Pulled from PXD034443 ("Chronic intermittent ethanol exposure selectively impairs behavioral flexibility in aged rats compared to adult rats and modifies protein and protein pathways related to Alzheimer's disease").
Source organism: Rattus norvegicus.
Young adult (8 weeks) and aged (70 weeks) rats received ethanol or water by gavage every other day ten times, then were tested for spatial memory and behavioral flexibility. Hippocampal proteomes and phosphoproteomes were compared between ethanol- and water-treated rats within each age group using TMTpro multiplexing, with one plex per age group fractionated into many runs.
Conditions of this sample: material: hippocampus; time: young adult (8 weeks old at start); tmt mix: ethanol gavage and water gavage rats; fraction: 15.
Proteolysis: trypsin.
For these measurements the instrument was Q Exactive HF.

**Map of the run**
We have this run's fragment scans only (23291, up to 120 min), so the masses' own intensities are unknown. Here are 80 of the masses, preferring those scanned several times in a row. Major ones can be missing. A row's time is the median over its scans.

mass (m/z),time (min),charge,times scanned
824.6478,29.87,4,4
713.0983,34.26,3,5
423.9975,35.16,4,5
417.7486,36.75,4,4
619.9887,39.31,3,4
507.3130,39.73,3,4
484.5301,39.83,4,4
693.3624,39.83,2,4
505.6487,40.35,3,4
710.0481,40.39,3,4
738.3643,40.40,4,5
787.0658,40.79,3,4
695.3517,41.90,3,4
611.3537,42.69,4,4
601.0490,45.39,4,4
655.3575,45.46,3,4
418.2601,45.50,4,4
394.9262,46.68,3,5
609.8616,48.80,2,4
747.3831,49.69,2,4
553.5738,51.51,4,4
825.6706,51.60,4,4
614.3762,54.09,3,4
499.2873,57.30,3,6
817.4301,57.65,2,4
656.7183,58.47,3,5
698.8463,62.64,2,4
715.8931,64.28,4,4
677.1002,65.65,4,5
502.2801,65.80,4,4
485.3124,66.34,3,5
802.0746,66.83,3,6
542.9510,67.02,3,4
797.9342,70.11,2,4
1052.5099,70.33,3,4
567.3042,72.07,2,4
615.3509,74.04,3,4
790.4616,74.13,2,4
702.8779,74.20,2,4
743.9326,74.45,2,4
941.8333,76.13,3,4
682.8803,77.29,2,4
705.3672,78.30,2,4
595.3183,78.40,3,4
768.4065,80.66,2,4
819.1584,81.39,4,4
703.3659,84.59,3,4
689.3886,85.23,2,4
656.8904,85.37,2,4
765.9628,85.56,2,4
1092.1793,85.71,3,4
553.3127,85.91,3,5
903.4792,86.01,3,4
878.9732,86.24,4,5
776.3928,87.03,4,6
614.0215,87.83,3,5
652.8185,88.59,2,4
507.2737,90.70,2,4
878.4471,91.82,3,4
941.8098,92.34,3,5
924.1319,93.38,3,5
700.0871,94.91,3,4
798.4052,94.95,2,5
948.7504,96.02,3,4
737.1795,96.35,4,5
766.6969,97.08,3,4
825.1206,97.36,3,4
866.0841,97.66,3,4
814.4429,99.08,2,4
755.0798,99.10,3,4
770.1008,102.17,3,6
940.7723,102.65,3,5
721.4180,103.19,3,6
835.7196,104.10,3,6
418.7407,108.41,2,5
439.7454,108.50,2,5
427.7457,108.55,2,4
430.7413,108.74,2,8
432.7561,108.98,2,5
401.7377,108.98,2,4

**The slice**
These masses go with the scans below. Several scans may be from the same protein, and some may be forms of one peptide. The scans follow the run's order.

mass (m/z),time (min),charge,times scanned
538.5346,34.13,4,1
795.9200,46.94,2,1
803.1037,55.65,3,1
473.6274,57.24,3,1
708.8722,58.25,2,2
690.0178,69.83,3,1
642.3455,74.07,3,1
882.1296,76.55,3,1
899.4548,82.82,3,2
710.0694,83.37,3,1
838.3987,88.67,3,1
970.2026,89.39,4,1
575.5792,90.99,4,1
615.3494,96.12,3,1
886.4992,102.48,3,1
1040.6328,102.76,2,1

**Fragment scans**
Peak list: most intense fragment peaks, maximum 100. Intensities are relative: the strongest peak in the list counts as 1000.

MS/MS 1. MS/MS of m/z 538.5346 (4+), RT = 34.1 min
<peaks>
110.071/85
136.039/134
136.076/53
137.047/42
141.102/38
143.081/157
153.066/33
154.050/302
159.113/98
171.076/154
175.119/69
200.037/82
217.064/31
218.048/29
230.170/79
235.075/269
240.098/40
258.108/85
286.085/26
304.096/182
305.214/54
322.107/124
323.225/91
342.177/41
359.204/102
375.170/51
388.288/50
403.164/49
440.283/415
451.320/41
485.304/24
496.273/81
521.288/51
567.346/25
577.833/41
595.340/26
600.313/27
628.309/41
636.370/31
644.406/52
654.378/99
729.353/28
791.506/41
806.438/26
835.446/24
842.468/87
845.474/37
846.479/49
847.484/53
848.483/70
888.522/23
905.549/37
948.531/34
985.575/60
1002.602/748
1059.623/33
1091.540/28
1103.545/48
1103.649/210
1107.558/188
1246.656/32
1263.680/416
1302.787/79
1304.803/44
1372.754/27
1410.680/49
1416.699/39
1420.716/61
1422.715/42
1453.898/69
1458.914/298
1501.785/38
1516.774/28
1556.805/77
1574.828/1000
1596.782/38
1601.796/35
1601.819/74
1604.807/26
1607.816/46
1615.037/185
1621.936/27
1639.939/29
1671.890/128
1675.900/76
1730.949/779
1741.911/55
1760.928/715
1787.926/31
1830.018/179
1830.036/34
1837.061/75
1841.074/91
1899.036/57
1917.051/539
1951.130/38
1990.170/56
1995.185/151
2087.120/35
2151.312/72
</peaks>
Likeliest peptide: [TMTpro]-SM[Oxidation]SVYC[Carbamidomethyl]TPNK[TMTpro]PSR 99%
Annotation:
* 1002.602 = y6
* 1263.680 = y8
* 1103.649 = y7
* 359.204 = y3
* 175.119 = y1
* 985.575 = y6-NH3
* 305.214 = intact tag
* 136.076 = immonium Y
* 791.506 = y4
* 342.177 = y3-NH3
* 905.549 = y5
* 1246.656 = y8-NH3
* 888.522 = y5-NH3

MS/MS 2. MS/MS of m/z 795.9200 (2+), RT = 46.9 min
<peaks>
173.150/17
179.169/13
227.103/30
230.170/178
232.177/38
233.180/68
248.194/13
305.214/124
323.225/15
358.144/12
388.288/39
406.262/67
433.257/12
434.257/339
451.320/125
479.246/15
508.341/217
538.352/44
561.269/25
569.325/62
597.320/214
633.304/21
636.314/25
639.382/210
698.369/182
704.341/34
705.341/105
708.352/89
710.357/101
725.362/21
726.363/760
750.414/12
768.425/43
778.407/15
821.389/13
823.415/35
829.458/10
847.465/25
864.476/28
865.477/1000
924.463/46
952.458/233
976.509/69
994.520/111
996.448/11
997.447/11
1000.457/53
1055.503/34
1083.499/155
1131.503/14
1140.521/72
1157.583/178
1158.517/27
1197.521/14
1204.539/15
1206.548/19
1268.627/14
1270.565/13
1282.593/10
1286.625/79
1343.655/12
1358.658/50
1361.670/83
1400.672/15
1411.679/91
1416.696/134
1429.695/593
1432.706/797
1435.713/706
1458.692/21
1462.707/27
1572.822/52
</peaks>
Likeliest peptide: [TMTpro]-EYEPEMGK[TMTpro] 99%
Annotation:
* 865.477 = y5
* 726.363 = b3
* 434.257 = b1
* 952.458 = b5
* 508.341 = y2
* 597.320 = b2
* 639.382 = y3
* 698.369 = a3
* 1157.583 = y7
* 1083.499 = b6
* 451.320 = y1
* 305.214 = intact tag
* 994.520 = y6
* 708.352 = b3-H2O
* 1140.521 = b7
* 976.509 = y6-H2O
* 406.262 = a1
* 569.325 = a2
* 924.463 = a5
* 768.425 = y4
* 823.415 = b4
* 1055.503 = a6
* 227.103 = internal-EP
* 847.465 = y5-H2O
* 750.414 = y4-H2O
* 358.144 = internal-PEM

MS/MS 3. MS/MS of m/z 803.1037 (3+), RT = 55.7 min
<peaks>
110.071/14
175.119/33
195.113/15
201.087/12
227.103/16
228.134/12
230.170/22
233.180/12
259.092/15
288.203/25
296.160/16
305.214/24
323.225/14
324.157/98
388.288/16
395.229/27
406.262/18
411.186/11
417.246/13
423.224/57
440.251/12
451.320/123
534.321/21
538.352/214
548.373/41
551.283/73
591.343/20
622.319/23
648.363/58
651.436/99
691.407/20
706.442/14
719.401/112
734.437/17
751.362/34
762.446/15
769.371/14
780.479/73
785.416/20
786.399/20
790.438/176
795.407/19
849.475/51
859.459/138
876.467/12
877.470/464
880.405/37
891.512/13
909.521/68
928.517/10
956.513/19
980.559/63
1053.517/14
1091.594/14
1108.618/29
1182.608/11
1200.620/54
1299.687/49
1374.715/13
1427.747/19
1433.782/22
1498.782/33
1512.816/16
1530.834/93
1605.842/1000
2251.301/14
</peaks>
Likeliest peptide: [TMTpro]-TQGGAASPPEVQAEELSK[TMTpro] 99%
Annotation:
* 877.470 = b7
* 538.352 = y2
* 790.438 = b6
* 859.459 = b7-H2O
* 451.320 = y1
* 719.401 = b5
* 651.436 = y3
* 324.157 = internal-PPE
* 1530.834 = y11
* 551.283 = internal-PPEVQ
* 780.479 = y4
* 909.521 = y5
* 980.559 = y6
* 648.363 = b4
* 423.224 = internal-PPEV
* 1200.620 = b10
* 849.475 = a7
* 1299.687 = b11
* 1498.782 = b13
* 1108.618 = y7
* 305.214 = intact tag
* 622.319 = internal-PPEVQA
* 1433.782 = y10
* 534.321 = b2
* 691.407 = a5
* 591.343 = b3
* 956.513 = b8-H2O
* 1427.747 = b12
* 406.262 = b1
* 227.103 = internal-PE
* 1512.816 = y11-H2O
* 762.446 = a6
* 195.113 = internal-PP
* 259.092 = internal-EE
* 1091.594 = y7-NH3
* 891.512 = y5-H2O
* 228.134 = internal-VQ
* 201.087 = internal-AE
* 1182.608 = b10-H2O
* 411.186 = internal-SPPE

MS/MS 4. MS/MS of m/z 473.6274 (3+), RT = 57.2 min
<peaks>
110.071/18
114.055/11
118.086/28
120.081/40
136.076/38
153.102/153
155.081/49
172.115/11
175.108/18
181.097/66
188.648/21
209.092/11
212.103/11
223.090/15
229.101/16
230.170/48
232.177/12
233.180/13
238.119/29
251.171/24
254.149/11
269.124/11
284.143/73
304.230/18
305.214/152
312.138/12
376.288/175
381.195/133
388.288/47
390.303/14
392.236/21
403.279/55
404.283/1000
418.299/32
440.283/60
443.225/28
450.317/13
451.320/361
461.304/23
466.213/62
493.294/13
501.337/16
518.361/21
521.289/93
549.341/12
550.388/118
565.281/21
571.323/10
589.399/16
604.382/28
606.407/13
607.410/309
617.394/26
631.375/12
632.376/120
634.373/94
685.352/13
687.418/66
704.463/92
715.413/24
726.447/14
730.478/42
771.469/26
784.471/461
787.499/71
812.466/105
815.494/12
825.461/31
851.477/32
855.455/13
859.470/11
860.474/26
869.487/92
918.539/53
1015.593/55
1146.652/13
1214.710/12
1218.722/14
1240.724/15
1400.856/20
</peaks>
Likeliest peptide: [TMTpro]-VPMT[Dehydrated]PGVK[TMTpro] 90%
Annotation:
* 404.283 = b1
* 784.471 = a5
* 451.320 = y1
* 607.410 = y3
* 376.288 = a1
* 153.102 = internal-T[Dehydrated]P-CO
* 305.214 = intact tag
* 632.376 = b3
* 550.388 = y2
* 812.466 = b5
* 704.463 = y4
* 869.487 = b6
* 787.499 = y5
* 181.097 = internal-T[Dehydrated]P
* 687.418 = a4
* 466.213 = internal-PMT[Dehydrated]PG
* 1015.593 = y7
* 918.539 = y6
* 155.081 = internal-PG
* 851.477 = b6-H2O
* 238.119 = internal-T[Dehydrated]PG
* 604.382 = a3
* 715.413 = b4
* 565.281 = internal-PMT[Dehydrated]PGV
* 589.399 = y3-H2O
* 501.337 = b2
* 229.101 = internal-PM
* 312.138 = internal-PMT[Dehydrated]
* 254.149 = internal-PGV

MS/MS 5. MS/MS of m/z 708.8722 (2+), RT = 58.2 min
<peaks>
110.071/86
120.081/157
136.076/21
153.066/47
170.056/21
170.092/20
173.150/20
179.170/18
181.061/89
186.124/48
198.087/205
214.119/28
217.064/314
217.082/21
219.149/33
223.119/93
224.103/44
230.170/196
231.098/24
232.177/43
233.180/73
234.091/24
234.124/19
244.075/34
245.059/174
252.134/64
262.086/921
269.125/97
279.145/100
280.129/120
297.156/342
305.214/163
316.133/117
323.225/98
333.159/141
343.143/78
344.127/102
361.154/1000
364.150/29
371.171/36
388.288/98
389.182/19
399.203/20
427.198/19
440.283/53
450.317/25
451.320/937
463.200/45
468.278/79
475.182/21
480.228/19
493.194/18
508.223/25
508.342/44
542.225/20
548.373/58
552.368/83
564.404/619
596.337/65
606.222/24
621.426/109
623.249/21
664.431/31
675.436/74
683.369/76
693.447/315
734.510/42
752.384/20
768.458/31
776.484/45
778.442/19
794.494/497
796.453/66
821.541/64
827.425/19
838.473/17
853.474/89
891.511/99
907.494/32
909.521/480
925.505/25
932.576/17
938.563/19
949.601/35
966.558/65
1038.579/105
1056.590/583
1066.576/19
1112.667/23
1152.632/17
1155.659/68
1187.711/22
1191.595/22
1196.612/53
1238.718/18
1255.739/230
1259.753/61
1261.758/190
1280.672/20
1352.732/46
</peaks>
Likeliest peptide: M[Oxidation]NVFDTELK[TMTpro] 99%
Annotation:
* 361.154 = b3
* 451.320 = y1
* 262.086 = b2
* 564.404 = y2
* 1056.590 = y6
* 794.494 = y4
* 909.521 = y5
* 297.156 = b3-CH4SO
* 693.447 = y3
* 198.087 = b2-CH4SO
* 245.059 = b2-NH3
* 305.214 = intact tag
* 120.081 = immonium F
* 333.159 = a3
* 1038.579 = y6-H2O
* 344.127 = b3-NH3
* 891.511 = y5-H2O
* 343.143 = b3-H2O
* 675.436 = y3-H2O
* 1155.659 = y7
* 186.124 = internal-NV-CO
* 776.484 = y4-H2O
* 244.075 = b2-H2O
* 364.150 = internal-FDT
* 214.119 = internal-NV
* 508.223 = b4
* 606.222 = b5-NH3
* 231.098 = internal-TE
* 234.091 = a2
* 217.082 = internal-DT
* 623.249 = b5
* 480.228 = a4
* 493.194 = internal-FDTE

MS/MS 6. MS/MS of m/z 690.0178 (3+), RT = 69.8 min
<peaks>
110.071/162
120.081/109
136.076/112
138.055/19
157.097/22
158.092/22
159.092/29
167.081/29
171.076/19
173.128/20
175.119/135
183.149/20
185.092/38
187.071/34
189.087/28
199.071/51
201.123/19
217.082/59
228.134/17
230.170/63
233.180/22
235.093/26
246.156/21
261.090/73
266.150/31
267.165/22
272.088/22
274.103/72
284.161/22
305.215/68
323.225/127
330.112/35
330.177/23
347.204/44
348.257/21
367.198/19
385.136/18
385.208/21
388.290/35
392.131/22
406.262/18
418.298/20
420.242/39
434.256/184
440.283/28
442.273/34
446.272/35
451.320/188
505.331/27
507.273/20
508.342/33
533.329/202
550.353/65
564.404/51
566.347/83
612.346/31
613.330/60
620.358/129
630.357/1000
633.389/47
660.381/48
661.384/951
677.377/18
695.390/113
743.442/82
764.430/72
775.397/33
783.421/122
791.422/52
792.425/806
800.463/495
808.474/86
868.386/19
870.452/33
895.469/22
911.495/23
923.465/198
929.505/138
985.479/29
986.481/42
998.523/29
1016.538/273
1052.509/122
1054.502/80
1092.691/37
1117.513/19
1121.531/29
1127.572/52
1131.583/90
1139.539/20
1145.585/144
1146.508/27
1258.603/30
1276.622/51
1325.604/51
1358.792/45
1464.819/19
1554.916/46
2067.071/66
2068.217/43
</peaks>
Likeliest peptide: [TMTpro]-EVQMMESEGLPSVTAR 99%
Annotation:
* 630.357 = y6
* 661.384 = b3
* 792.425 = b4
* 800.463 = y8
* 1016.538 = y10
* 533.329 = b2
* 923.465 = b5
* 434.256 = b1
* 1145.585 = y11
* 929.505 = y9
* 175.119 = y1
* 1052.509 = b6
* 743.442 = y7
* 261.090 = internal-ME
* 274.103 = internal-SEG
* 764.430 = a4
* 305.215 = intact tag
* 613.330 = y6-NH3
* 217.082 = internal-ES
* 1127.572 = y11-H2O
* 1325.604 = b9
* 1276.622 = y12
* 199.071 = internal-ES-H2O
* 633.389 = a3
* 347.204 = y3
* 185.092 = internal-PS
* 446.272 = y4
* 187.071 = internal-EG
* 775.397 = b4-NH3
* 612.346 = y6-H2O
* 266.150 = internal-PSV-H2O
* 1258.603 = y12-H2O
* 1121.531 = b7-H2O
* 167.081 = internal-PS-H2O
* 998.523 = y10-H2O
* 189.087 = internal-ES-CO
* 505.331 = a2
* 330.177 = y3-NH3
* 911.495 = y9-H2O
* 284.161 = internal-PSV
* 895.469 = a5
* 158.092 = y1-NH3
* 157.097 = internal-PS-CO
* 392.131 = internal-MME
* 246.156 = y2
* 385.208 = internal-PSVT
* 173.128 = internal-VT-CO
* 1139.539 = b7
* 201.123 = internal-VT
* 406.262 = a1
* 228.134 = internal-VQ

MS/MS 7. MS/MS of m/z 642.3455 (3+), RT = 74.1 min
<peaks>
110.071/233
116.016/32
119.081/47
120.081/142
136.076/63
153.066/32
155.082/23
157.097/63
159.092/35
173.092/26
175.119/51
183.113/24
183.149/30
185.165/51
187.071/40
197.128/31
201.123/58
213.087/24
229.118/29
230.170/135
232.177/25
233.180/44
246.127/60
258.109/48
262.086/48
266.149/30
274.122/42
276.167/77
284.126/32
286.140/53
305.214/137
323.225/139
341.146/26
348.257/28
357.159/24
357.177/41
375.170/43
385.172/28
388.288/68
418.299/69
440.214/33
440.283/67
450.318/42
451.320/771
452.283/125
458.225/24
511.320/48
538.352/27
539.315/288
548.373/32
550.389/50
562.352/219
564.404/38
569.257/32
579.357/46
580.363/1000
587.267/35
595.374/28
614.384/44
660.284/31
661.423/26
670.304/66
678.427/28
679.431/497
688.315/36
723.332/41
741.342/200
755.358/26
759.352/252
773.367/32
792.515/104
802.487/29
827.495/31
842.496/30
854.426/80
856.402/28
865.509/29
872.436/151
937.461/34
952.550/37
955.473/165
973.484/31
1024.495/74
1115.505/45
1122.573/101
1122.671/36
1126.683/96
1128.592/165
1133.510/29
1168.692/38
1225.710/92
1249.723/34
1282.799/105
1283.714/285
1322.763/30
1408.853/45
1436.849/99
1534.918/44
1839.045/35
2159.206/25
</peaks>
Likeliest peptide: VGEATETALTC[Carbamidomethyl]LVEK[TMTpro] 99%
Annotation:
* 580.363 = y2
* 451.320 = y1
* 679.431 = y3
* 759.352 = b8
* 562.352 = y2-H2O
* 741.342 = b8-H2O
* 955.473 = b10-H2O
* 872.436 = b9
* 305.214 = intact tag
* 792.515 = y4
* 854.426 = b9-H2O
* 670.304 = b7-H2O
* 157.097 = b2
* 246.127 = internal-C[Carbamidomethyl]L-CO
* 201.123 = internal-VE-CO
* 286.140 = b3
* 262.086 = internal-TC[Carbamidomethyl]
* 258.109 = internal-GEA
* 1115.505 = b11-H2O
* 375.170 = internal-LTC[Carbamidomethyl]
* 274.122 = internal-C[Carbamidomethyl]L
* 357.177 = b4
* 187.071 = internal-GE
* 952.550 = y5
* 688.315 = b7
* 587.267 = b6
* 440.214 = b5-H2O
* 569.257 = b6-H2O
* 973.484 = b10
* 229.118 = internal-VE
* 1133.510 = b11
* 661.423 = y3-H2O
* 173.092 = internal-AT
* 357.159 = internal-LTC[Carbamidomethyl]-H2O
* 458.225 = b5
* 155.082 = internal-AT-H2O

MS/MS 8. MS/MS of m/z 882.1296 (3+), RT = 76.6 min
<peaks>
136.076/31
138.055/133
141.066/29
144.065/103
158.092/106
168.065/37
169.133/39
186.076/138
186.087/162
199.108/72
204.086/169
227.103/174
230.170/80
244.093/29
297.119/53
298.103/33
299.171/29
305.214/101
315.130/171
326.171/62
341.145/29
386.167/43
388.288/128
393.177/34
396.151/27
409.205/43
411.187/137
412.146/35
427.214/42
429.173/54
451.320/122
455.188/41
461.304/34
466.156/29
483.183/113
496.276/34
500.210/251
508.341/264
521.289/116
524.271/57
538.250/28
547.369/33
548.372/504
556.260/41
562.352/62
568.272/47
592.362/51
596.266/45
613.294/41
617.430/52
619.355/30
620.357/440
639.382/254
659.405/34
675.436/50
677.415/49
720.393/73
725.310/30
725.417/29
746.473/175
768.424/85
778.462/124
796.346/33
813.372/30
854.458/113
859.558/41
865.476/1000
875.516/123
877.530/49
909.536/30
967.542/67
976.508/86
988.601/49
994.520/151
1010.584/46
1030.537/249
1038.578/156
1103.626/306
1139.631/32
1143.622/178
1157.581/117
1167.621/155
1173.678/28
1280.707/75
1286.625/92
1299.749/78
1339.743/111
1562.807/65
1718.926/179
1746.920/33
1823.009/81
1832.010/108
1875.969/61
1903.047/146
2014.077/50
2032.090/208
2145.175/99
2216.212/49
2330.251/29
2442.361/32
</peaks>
Compared with scan 2, the neutral mass is about 1053.54 Da heavier. The peaks in common include scan 2's y1, y2, y3, y4, y5, y6 and y7.
Likeliest peptide: NAENAIEALK[TMTpro]EYEPEMGK[TMTpro] 99%
Annotation:
* 865.476 = y5
* 508.341 = y2
* 639.382 = y3
* 500.210 = b5
* 2032.090 = y12
* 1718.926 = y9
* 746.473 = internal-EALK[TMTpro]
* 227.103 = internal-EP
* 315.130 = b3
* 186.087 = b2
* 994.520 = y6
* 1903.047 = y11
* 451.320 = y1
* 1157.581 = y7
* 854.458 = internal-K[TMTpro]EYE
* 483.183 = b5-NH3
* 1832.010 = y10
* 158.092 = a2
* 305.214 = intact tag
* 2145.175 = y13
* 1286.625 = y8
* 976.508 = y6-H2O
* 768.424 = y4
* 199.108 = internal-EP-CO
* 562.352 = internal-K[TMTpro]E
* 429.173 = b4
* 297.119 = b3-H2O
* 617.430 = internal-ALK[TMTpro]
* 675.436 = internal-LK[TMTpro]E
* 2014.077 = y12-H2O
* 2216.212 = y14
* 596.266 = b6-NH3
* 386.167 = internal-AENA
* 613.294 = b6
* 412.146 = b4-NH3
* 796.346 = b8-NH3
* 298.103 = b3-NH3
* 136.076 = immonium Y
* 725.310 = b7-NH3
* 813.372 = b8
* 244.093 = internal-EN
* 725.417 = internal-K[TMTpro]EY
* 2330.251 = y15
* 299.171 = internal-NAI

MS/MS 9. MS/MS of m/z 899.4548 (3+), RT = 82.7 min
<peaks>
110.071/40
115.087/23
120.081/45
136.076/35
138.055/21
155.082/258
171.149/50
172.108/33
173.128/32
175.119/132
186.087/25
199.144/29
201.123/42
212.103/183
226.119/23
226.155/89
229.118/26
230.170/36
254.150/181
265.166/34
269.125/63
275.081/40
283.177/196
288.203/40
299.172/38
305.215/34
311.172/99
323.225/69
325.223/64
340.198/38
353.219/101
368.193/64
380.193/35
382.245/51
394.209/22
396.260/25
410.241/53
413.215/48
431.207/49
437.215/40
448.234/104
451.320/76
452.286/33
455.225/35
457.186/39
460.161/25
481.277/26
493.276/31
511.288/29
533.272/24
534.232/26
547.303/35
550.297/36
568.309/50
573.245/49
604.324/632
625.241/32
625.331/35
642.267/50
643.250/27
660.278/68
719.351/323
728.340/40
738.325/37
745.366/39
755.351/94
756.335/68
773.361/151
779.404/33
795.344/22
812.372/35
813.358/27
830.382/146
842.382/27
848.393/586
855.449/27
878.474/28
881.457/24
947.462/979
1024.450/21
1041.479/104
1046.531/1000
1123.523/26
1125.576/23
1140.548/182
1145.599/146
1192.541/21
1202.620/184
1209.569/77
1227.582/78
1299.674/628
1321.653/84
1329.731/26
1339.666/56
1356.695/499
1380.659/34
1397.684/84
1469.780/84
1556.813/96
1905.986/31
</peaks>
Likeliest peptide: unassigned

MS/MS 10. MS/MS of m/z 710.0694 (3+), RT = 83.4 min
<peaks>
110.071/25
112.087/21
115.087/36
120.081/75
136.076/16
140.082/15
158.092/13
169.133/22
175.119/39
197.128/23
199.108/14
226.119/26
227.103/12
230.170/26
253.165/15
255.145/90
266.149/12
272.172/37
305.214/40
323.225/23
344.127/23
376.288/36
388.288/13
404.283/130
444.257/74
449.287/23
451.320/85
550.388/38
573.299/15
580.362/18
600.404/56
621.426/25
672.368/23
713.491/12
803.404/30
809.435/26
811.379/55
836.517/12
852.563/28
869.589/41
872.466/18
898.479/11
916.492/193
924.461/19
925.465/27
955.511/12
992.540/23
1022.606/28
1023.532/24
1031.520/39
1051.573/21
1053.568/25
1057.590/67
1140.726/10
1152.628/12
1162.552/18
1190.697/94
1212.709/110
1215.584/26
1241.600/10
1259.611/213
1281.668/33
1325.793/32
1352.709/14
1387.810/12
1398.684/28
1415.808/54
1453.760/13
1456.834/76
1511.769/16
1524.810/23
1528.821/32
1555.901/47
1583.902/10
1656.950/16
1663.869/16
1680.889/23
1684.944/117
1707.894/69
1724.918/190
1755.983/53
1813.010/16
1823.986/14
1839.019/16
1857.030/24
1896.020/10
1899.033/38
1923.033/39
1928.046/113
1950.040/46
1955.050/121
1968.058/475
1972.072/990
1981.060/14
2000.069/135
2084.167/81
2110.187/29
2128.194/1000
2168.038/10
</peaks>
Likeliest peptide: [TMTpro]-VPVLRPMDLMVEATPR 99%
Annotation:
* 2128.194 = precursor
* 1259.611 = y11
* 916.492 = y8
* 1724.918 = y15
* 404.283 = b1
* 1684.944 = b12
* 1212.709 = b8
* 255.145 = y2-NH3
* 1456.834 = b10
* 444.257 = y4
* 1707.894 = y15-NH3
* 600.404 = b3
* 1755.983 = b13
* 1555.901 = b11
* 869.589 = b5
* 305.214 = intact tag
* 175.119 = y1
* 1031.520 = y9
* 272.172 = y2
* 376.288 = a1
* 1325.793 = b9
* 803.404 = y7
* 852.563 = b5-NH3
* 1398.684 = y12-NH3
* 1857.030 = b14
* 344.127 = internal-PMD
* 672.368 = y6
* 112.087 = immonium R-NH3
* 1162.552 = y10
* 1511.769 = y13-NH3
* 1839.019 = b14-H2O
* 1656.950 = a12
* 573.299 = y5
* 158.092 = y1-NH3
* 713.491 = b4
* 898.479 = y8-H2O
* 1241.600 = y11-H2O

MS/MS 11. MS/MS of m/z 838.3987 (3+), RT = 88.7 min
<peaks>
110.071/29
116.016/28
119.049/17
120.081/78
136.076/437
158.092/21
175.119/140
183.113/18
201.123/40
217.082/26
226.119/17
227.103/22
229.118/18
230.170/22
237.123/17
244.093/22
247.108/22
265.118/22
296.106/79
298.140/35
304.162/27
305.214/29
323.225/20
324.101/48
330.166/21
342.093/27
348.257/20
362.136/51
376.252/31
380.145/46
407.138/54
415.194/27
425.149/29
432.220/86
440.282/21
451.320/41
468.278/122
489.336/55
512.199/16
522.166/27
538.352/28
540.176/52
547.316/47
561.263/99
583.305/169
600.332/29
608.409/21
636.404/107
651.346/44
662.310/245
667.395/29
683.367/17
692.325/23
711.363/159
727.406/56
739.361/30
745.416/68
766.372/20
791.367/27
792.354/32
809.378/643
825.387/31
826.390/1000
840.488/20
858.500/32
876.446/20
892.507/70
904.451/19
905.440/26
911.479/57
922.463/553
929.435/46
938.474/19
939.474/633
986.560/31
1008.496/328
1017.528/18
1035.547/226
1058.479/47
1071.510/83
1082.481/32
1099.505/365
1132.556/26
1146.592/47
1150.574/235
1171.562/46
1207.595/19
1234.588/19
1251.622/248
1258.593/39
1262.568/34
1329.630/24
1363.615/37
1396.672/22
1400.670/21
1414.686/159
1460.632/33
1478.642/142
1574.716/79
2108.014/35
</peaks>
Likeliest peptide: [TMTpro]-YDQDLC[Carbamidomethyl]YTDILFTEQER 99%
Annotation:
* 826.390 = b4
* 809.378 = y6
* 939.474 = b5
* 922.463 = y7
* 136.076 = immonium Y
* 1099.505 = b6
* 1251.622 = y10
* 662.310 = y5
* 1150.574 = y9
* 1035.547 = y8
* 583.305 = b2
* 1414.686 = y11
* 711.363 = b3
* 1478.642 = b9
* 175.119 = y1
* 468.278 = b1
* 561.263 = y4
* 432.220 = y3
* 1071.510 = a6
* 1574.716 = y12
* 296.106 = internal-C[Carbamidomethyl]Y-CO
* 120.081 = immonium F
* 911.479 = a5
* 407.138 = internal-C[Carbamidomethyl]YT-H2O
* 540.176 = internal-C[Carbamidomethyl]YTD
* 362.136 = internal-YTD-H2O
* 324.101 = internal-C[Carbamidomethyl]Y
* 380.145 = internal-YTD
* 201.123 = internal-DL-CO
* 1363.615 = b8
* 1262.568 = b7
* 1460.632 = b9-H2O
* 792.354 = y6-NH3
* 1082.481 = b6-NH3
* 305.214 = intact tag
* 425.149 = internal-C[Carbamidomethyl]YT
* 415.194 = y3-NH3
* 304.162 = y2
* 791.367 = y6-H2O
* 217.082 = internal-TD
* 905.440 = y7-NH3
* 1132.556 = y9-H2O
* 265.118 = internal-YT
* 247.108 = internal-YT-H2O
* 244.093 = internal-DQ
* 1396.672 = y11-H2O
* 330.166 = internal-TDI
* 158.092 = y1-NH3
* 440.282 = a1
* 1234.588 = y10-NH3
* 904.451 = y7-H2O
* 1017.528 = y8-H2O
* 229.118 = internal-DL
* 683.367 = a3
* 237.123 = internal-YT-CO
Likely co-fragmented peptide: [TMTpro]-AGGGPTLQC[Carbamidomethyl]PPPSSPEIAASLEYDYEAIR/4 at m/z 838.42, with b4 547.316, y5 651.346, b6 745.416, y6 766.372, b7 858.500, y7 929.435, b8 986.560, y8 1058.479, b9 1146.592, y9 1171.562, y10 1258.593, y11 1329.630, y12 1400.670, y19 2108.014

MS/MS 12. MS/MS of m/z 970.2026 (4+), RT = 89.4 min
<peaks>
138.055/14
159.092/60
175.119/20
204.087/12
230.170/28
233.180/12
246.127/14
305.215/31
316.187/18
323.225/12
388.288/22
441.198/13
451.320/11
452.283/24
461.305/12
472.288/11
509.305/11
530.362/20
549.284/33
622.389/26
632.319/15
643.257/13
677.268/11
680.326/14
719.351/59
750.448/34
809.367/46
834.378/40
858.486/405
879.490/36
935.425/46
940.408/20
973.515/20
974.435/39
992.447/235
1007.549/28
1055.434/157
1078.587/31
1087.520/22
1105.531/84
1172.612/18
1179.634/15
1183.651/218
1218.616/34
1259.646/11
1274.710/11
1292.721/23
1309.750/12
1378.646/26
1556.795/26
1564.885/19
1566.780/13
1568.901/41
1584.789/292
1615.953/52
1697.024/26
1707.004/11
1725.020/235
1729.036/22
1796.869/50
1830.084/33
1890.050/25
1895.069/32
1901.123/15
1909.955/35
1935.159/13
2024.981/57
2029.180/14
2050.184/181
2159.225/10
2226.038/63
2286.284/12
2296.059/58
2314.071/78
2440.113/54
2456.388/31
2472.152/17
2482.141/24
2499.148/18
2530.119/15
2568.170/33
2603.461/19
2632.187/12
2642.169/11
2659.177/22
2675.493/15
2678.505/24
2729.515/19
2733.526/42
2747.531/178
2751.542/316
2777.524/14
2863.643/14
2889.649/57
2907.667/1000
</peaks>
Likeliest peptide: [TMTpro]-EDMEMDPK[TMTpro]PDLDSDSWC[Carbamidomethyl]LLGTDSC[Carbamidomethyl]RPSL 99%
Annotation:
* 1584.789 = b8
* 992.447 = y9
* 1055.434 = b6
* 1105.531 = y10
* 2314.071 = b15
* 159.092 = immonium W
* 719.351 = y6
* 2296.059 = b15-H2O
* 2024.981 = b12
* 1796.869 = b10
* 935.425 = y8
* 809.367 = b4
* 834.378 = y7
* 974.435 = y9-H2O
* 1909.955 = b11
* 1218.616 = y11
* 549.284 = b2
* 305.215 = intact tag
* 1556.795 = a8
* 1378.646 = y12
* 2482.141 = b16-H2O
* 1087.520 = y10-H2O
* 940.408 = b5
* 316.187 = y3
* 632.319 = y5
* 680.326 = b3
* 643.257 = internal-PDLDSD
* 1566.780 = b8-H2O
* 441.198 = internal-PDLD
* 472.288 = y4
* 2642.169 = b17-H2O

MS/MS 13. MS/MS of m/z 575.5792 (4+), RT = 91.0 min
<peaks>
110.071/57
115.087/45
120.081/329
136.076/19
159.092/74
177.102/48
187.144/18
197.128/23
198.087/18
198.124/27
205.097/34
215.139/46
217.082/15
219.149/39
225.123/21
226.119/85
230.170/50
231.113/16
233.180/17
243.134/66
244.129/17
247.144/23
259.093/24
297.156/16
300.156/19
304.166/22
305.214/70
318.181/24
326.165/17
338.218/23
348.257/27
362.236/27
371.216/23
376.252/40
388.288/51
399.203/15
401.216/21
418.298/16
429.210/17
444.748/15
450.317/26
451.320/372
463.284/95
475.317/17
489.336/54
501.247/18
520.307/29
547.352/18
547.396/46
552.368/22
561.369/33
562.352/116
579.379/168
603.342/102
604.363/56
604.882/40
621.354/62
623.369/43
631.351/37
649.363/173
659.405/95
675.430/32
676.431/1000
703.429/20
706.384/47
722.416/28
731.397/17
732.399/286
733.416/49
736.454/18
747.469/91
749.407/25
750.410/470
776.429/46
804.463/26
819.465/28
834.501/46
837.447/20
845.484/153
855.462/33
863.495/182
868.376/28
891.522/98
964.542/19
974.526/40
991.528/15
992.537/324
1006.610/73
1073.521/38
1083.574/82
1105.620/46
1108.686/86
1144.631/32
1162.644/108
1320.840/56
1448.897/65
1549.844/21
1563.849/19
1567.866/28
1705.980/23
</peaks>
Likeliest peptide: [TMTpro]-GTWTLELGFVGSAPQK[TMTpro] 99%
Annotation:
* 676.431 = y3
* 750.410 = b4
* 451.320 = y1
* 120.081 = immonium F
* 992.537 = b6
* 732.399 = b4-H2O
* 863.495 = b5
* 649.363 = b3
* 579.379 = y2
* 845.484 = b5-H2O
* 562.352 = y2-NH3
* 1162.644 = b8
* 891.522 = y6
* 659.405 = y3-NH3
* 463.284 = b2
* 747.469 = y4
* 226.119 = internal-PQ
* 159.092 = immonium W
* 305.214 = intact tag
* 243.134 = internal-LE
* 177.102 = internal-GF-CO
* 1105.620 = b7
* 834.501 = y5
* 215.139 = internal-TL
* 974.526 = b6-H2O
* 219.149 = internal-FV-CO
* 631.351 = b3-H2O
* 205.097 = internal-GF
* 561.369 = y2-H2O
* 1144.631 = b8-H2O
* 722.416 = a4
* 198.124 = internal-PQ-CO
* 362.236 = b1
* 318.181 = internal-LGF
* 247.144 = internal-FV
* 197.128 = internal-TL-H2O
* 304.166 = internal-GFV
* 225.123 = internal-LE-H2O
* 401.216 = internal-WTL
* 964.542 = a6
* 300.156 = internal-ELG
* 187.144 = internal-TL-CO
* 244.129 = internal-VGS
* 297.156 = internal-APQ

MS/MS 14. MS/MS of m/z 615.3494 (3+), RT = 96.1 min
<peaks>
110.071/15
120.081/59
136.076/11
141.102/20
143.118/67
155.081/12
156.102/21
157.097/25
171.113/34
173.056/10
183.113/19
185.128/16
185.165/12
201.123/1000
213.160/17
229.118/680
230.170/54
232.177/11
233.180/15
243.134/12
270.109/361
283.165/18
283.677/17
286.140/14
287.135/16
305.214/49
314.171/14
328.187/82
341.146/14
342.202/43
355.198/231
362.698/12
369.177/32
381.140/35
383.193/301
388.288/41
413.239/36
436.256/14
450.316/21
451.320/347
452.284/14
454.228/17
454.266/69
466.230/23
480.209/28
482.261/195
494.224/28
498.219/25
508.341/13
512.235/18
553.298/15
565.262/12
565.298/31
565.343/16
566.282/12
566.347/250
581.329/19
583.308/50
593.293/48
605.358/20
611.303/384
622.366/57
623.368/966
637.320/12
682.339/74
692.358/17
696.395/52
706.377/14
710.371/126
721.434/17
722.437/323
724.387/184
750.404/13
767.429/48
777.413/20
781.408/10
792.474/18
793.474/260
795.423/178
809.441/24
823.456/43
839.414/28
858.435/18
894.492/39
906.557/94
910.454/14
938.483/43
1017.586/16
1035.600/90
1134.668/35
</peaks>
Likeliest peptide: DIVPGDIVEIAVGDK[TMTpro] 99%
Annotation:
* 201.123 = a2
* 623.368 = y3
* 229.118 = b2
* 611.303 = internal-PGDIVE
* 270.109 = internal-PGD
* 451.320 = y1
* 722.437 = y4
* 383.193 = internal-PGDI
* 793.474 = y5
* 566.347 = y2
* 482.261 = b5
* 710.371 = b7
* 906.557 = y6
* 1035.600 = y7
* 328.187 = b3
* 454.266 = a5
* 143.118 = internal-AV-CO
* 305.214 = intact tag
* 938.483 = b9
* 342.202 = internal-IVE
* 413.239 = internal-VEIA
* 1134.668 = y8
* 171.113 = internal-AV
* 369.177 = internal-VPGD
* 157.097 = internal-VG
* 809.441 = b8
* 605.358 = y3-H2O
* 213.160 = internal-IV
* 692.358 = b7-H2O
* 283.677 = y2^2
* 185.128 = internal-IA
* 1017.586 = y7-H2O
* 314.171 = internal-EIA
* 286.140 = internal-GDI
* 185.165 = internal-IV-CO
* 243.134 = internal-EI
* 155.081 = internal-PG
* 173.056 = internal-GD

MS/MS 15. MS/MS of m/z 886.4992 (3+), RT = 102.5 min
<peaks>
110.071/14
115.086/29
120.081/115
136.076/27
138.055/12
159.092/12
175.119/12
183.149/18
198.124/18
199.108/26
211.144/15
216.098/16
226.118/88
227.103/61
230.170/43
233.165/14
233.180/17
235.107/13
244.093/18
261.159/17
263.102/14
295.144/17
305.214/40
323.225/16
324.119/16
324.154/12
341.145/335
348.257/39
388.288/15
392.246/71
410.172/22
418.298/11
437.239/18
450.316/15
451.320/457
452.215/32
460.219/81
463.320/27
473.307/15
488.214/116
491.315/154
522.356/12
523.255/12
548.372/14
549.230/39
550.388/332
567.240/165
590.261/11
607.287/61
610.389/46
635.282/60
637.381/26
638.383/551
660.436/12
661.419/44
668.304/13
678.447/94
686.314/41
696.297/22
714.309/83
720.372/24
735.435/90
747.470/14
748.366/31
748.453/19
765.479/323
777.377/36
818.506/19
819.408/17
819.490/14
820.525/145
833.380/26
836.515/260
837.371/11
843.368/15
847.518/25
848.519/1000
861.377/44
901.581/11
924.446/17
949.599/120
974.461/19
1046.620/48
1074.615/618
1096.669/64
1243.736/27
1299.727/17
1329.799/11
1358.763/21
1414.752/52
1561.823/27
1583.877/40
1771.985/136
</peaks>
Likeliest peptide: [TMTpro]-SVFPLPEPQDFFLASQVK[TMTpro] 99%
Annotation:
* 848.519 = b5
* 1074.615 = b7
* 638.383 = b3
* 451.320 = y1
* 341.145 = internal-PQD
* 550.388 = y2
* 765.479 = y4
* 836.515 = y5
* 567.240 = internal-PEPQD
* 491.315 = b2
* 820.525 = a5
* 949.599 = y6
* 488.214 = internal-PQDF
* 120.081 = immonium F
* 678.447 = y3
* 735.435 = b4
* 226.118 = internal-PQ
* 714.309 = internal-PEPQDF
* 392.246 = b1
* 1096.669 = y7
* 227.103 = internal-PE
* 635.282 = internal-PQDFF
* 1414.752 = b10
* 1046.620 = a7
* 610.389 = a3
* 661.419 = y3-NH3
* 305.214 = intact tag
* 1583.877 = y11
* 452.215 = internal-PEPQ
* 748.366 = internal-PQDFFL
* 463.320 = a2
* 1561.823 = b11
* 1243.736 = y8
* 199.108 = internal-PE-CO
* 410.172 = internal-DFF
* 1358.763 = y9
* 818.506 = y5-H2O
* 748.453 = y4-NH3
* 244.093 = internal-QD
* 183.149 = internal-PL-CO
* 198.124 = internal-PQ-CO
* 437.239 = internal-PLPE
* 295.144 = internal-FF
* 261.159 = internal-FL
* 1299.727 = b9
* 216.098 = internal-SQ
* 211.144 = internal-PL
* 473.307 = b2-H2O
* 233.165 = internal-FL-CO
* 819.490 = y5-NH3
* 263.102 = internal-DF
* 747.470 = y4-H2O
* 235.107 = internal-DF-CO
* 324.154 = internal-PEP
* 660.436 = y3-H2O
* 523.255 = internal-DFFL

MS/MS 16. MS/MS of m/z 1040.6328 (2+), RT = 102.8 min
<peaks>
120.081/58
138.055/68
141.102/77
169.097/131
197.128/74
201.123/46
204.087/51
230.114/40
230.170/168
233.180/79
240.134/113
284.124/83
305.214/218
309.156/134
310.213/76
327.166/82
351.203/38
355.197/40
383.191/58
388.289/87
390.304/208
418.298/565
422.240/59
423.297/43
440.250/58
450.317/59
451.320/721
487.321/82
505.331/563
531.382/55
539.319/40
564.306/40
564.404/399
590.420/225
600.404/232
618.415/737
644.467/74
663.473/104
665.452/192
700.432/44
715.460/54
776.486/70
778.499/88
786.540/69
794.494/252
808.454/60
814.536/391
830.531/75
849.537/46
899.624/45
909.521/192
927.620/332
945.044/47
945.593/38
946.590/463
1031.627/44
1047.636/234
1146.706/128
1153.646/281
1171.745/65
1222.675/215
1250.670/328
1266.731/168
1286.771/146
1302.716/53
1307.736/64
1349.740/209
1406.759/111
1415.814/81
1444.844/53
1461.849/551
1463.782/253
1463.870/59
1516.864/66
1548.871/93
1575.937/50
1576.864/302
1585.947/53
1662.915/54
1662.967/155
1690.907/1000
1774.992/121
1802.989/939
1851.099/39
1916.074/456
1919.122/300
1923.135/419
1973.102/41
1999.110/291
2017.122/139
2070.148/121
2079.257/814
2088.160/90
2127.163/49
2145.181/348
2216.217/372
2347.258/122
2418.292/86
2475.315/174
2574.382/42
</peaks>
Likeliest peptide: [TMTpro]-ISLPVILMDETLK[TMTpro] 99%
Annotation:
* 618.415 = b3
* 451.320 = y1
* 418.298 = b1
* 505.331 = b2
* 564.404 = y2
* 814.536 = b5
* 927.620 = b6
* 1153.646 = y7
* 794.494 = y4
* 600.404 = b3-H2O
* 590.420 = a3
* 305.214 = intact tag
* 390.304 = a1
* 909.521 = y5
* 665.452 = y3
* 1266.731 = y8
* 1662.967 = y12
* 1286.771 = b9
* 487.321 = b2-H2O
* 1415.814 = b10
* 310.213 = internal-LPV
* 776.486 = y4-H2O
* 786.540 = a5
* 1516.864 = b11
* 1171.745 = b8
* 715.460 = b4
* 1444.844 = y10-H2O
* 1575.937 = y11
* 899.624 = a6
* 1031.627 = precursor-H2O^2
* 423.297 = internal-LPVI

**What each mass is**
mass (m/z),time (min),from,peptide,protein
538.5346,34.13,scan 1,[TMTpro]-SM[Oxidation]SVYC[Carbamidomethyl]TPNK[TMTpro]PSR,Atp2a2
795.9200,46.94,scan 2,[TMTpro]-EYEPEMGK[TMTpro],Atp2a2 (or a close relative)
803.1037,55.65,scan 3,[TMTpro]-TQGGAASPPEVQAEELSK[TMTpro],Golgb1
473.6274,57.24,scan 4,[TMTpro]-VPMT[Dehydrated]PGVK[TMTpro],Atp2a2
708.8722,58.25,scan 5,M[Oxidation]NVFDTELK[TMTpro],Atp2a2
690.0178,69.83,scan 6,[TMTpro]-EVQMMESEGLPSVTAR,Golgb1
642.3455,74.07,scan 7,VGEATETALTC[Carbamidomethyl]LVEK[TMTpro],Atp2a2 (or a close relative)
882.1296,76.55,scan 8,NAENAIEALK[TMTpro]EYEPEMGK[TMTpro],Atp2a2 (or a close relative)
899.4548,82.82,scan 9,unassigned,-
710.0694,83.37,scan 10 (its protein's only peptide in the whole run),[TMTpro]-VPVLRPMDLMVEATPR,Ppp2r2b (rests on one peptide)
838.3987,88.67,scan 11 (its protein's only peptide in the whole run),[TMTpro]-YDQDLC[Carbamidomethyl]YTDILFTEQER,Eftud2 (rests on one peptide)
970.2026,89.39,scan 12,[TMTpro]-EDMEMDPK[TMTpro]PDLDSDSWC[Carbamidomethyl]LLGTDSC[Carbamidomethyl]RPSL,Nek9
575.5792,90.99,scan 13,[TMTpro]-GTWTLELGFVGSAPQK[TMTpro],Pcsk2
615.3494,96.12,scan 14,DIVPGDIVEIAVGDK[TMTpro],Atp2a2
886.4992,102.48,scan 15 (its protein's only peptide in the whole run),[TMTpro]-SVFPLPEPQDFFLASQVK[TMTpro],Fmn1 (rests on one peptide)
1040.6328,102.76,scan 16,[TMTpro]-ISLPVILMDETLK[TMTpro],Atp2a2

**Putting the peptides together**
- Scans 1, 2, 4, 5, 7, 8, 14 and 16: 8 peptides of Sarcoplasmic/endoplasmic reticulum calcium ATPase 2 (Atp2a2, P11507). These scans cover residues 111-128, 144-158, 437-460, 493-505, 534-541 and 972-984 of its 1043 residues. 3 of the peptides could also come from a close relative.
- Scans 3 and 6: 2 peptides of Golgin B1 (Golgb1, G3V6A8). These scans cover residues 115-132 and 597-612 of its 3228 residues.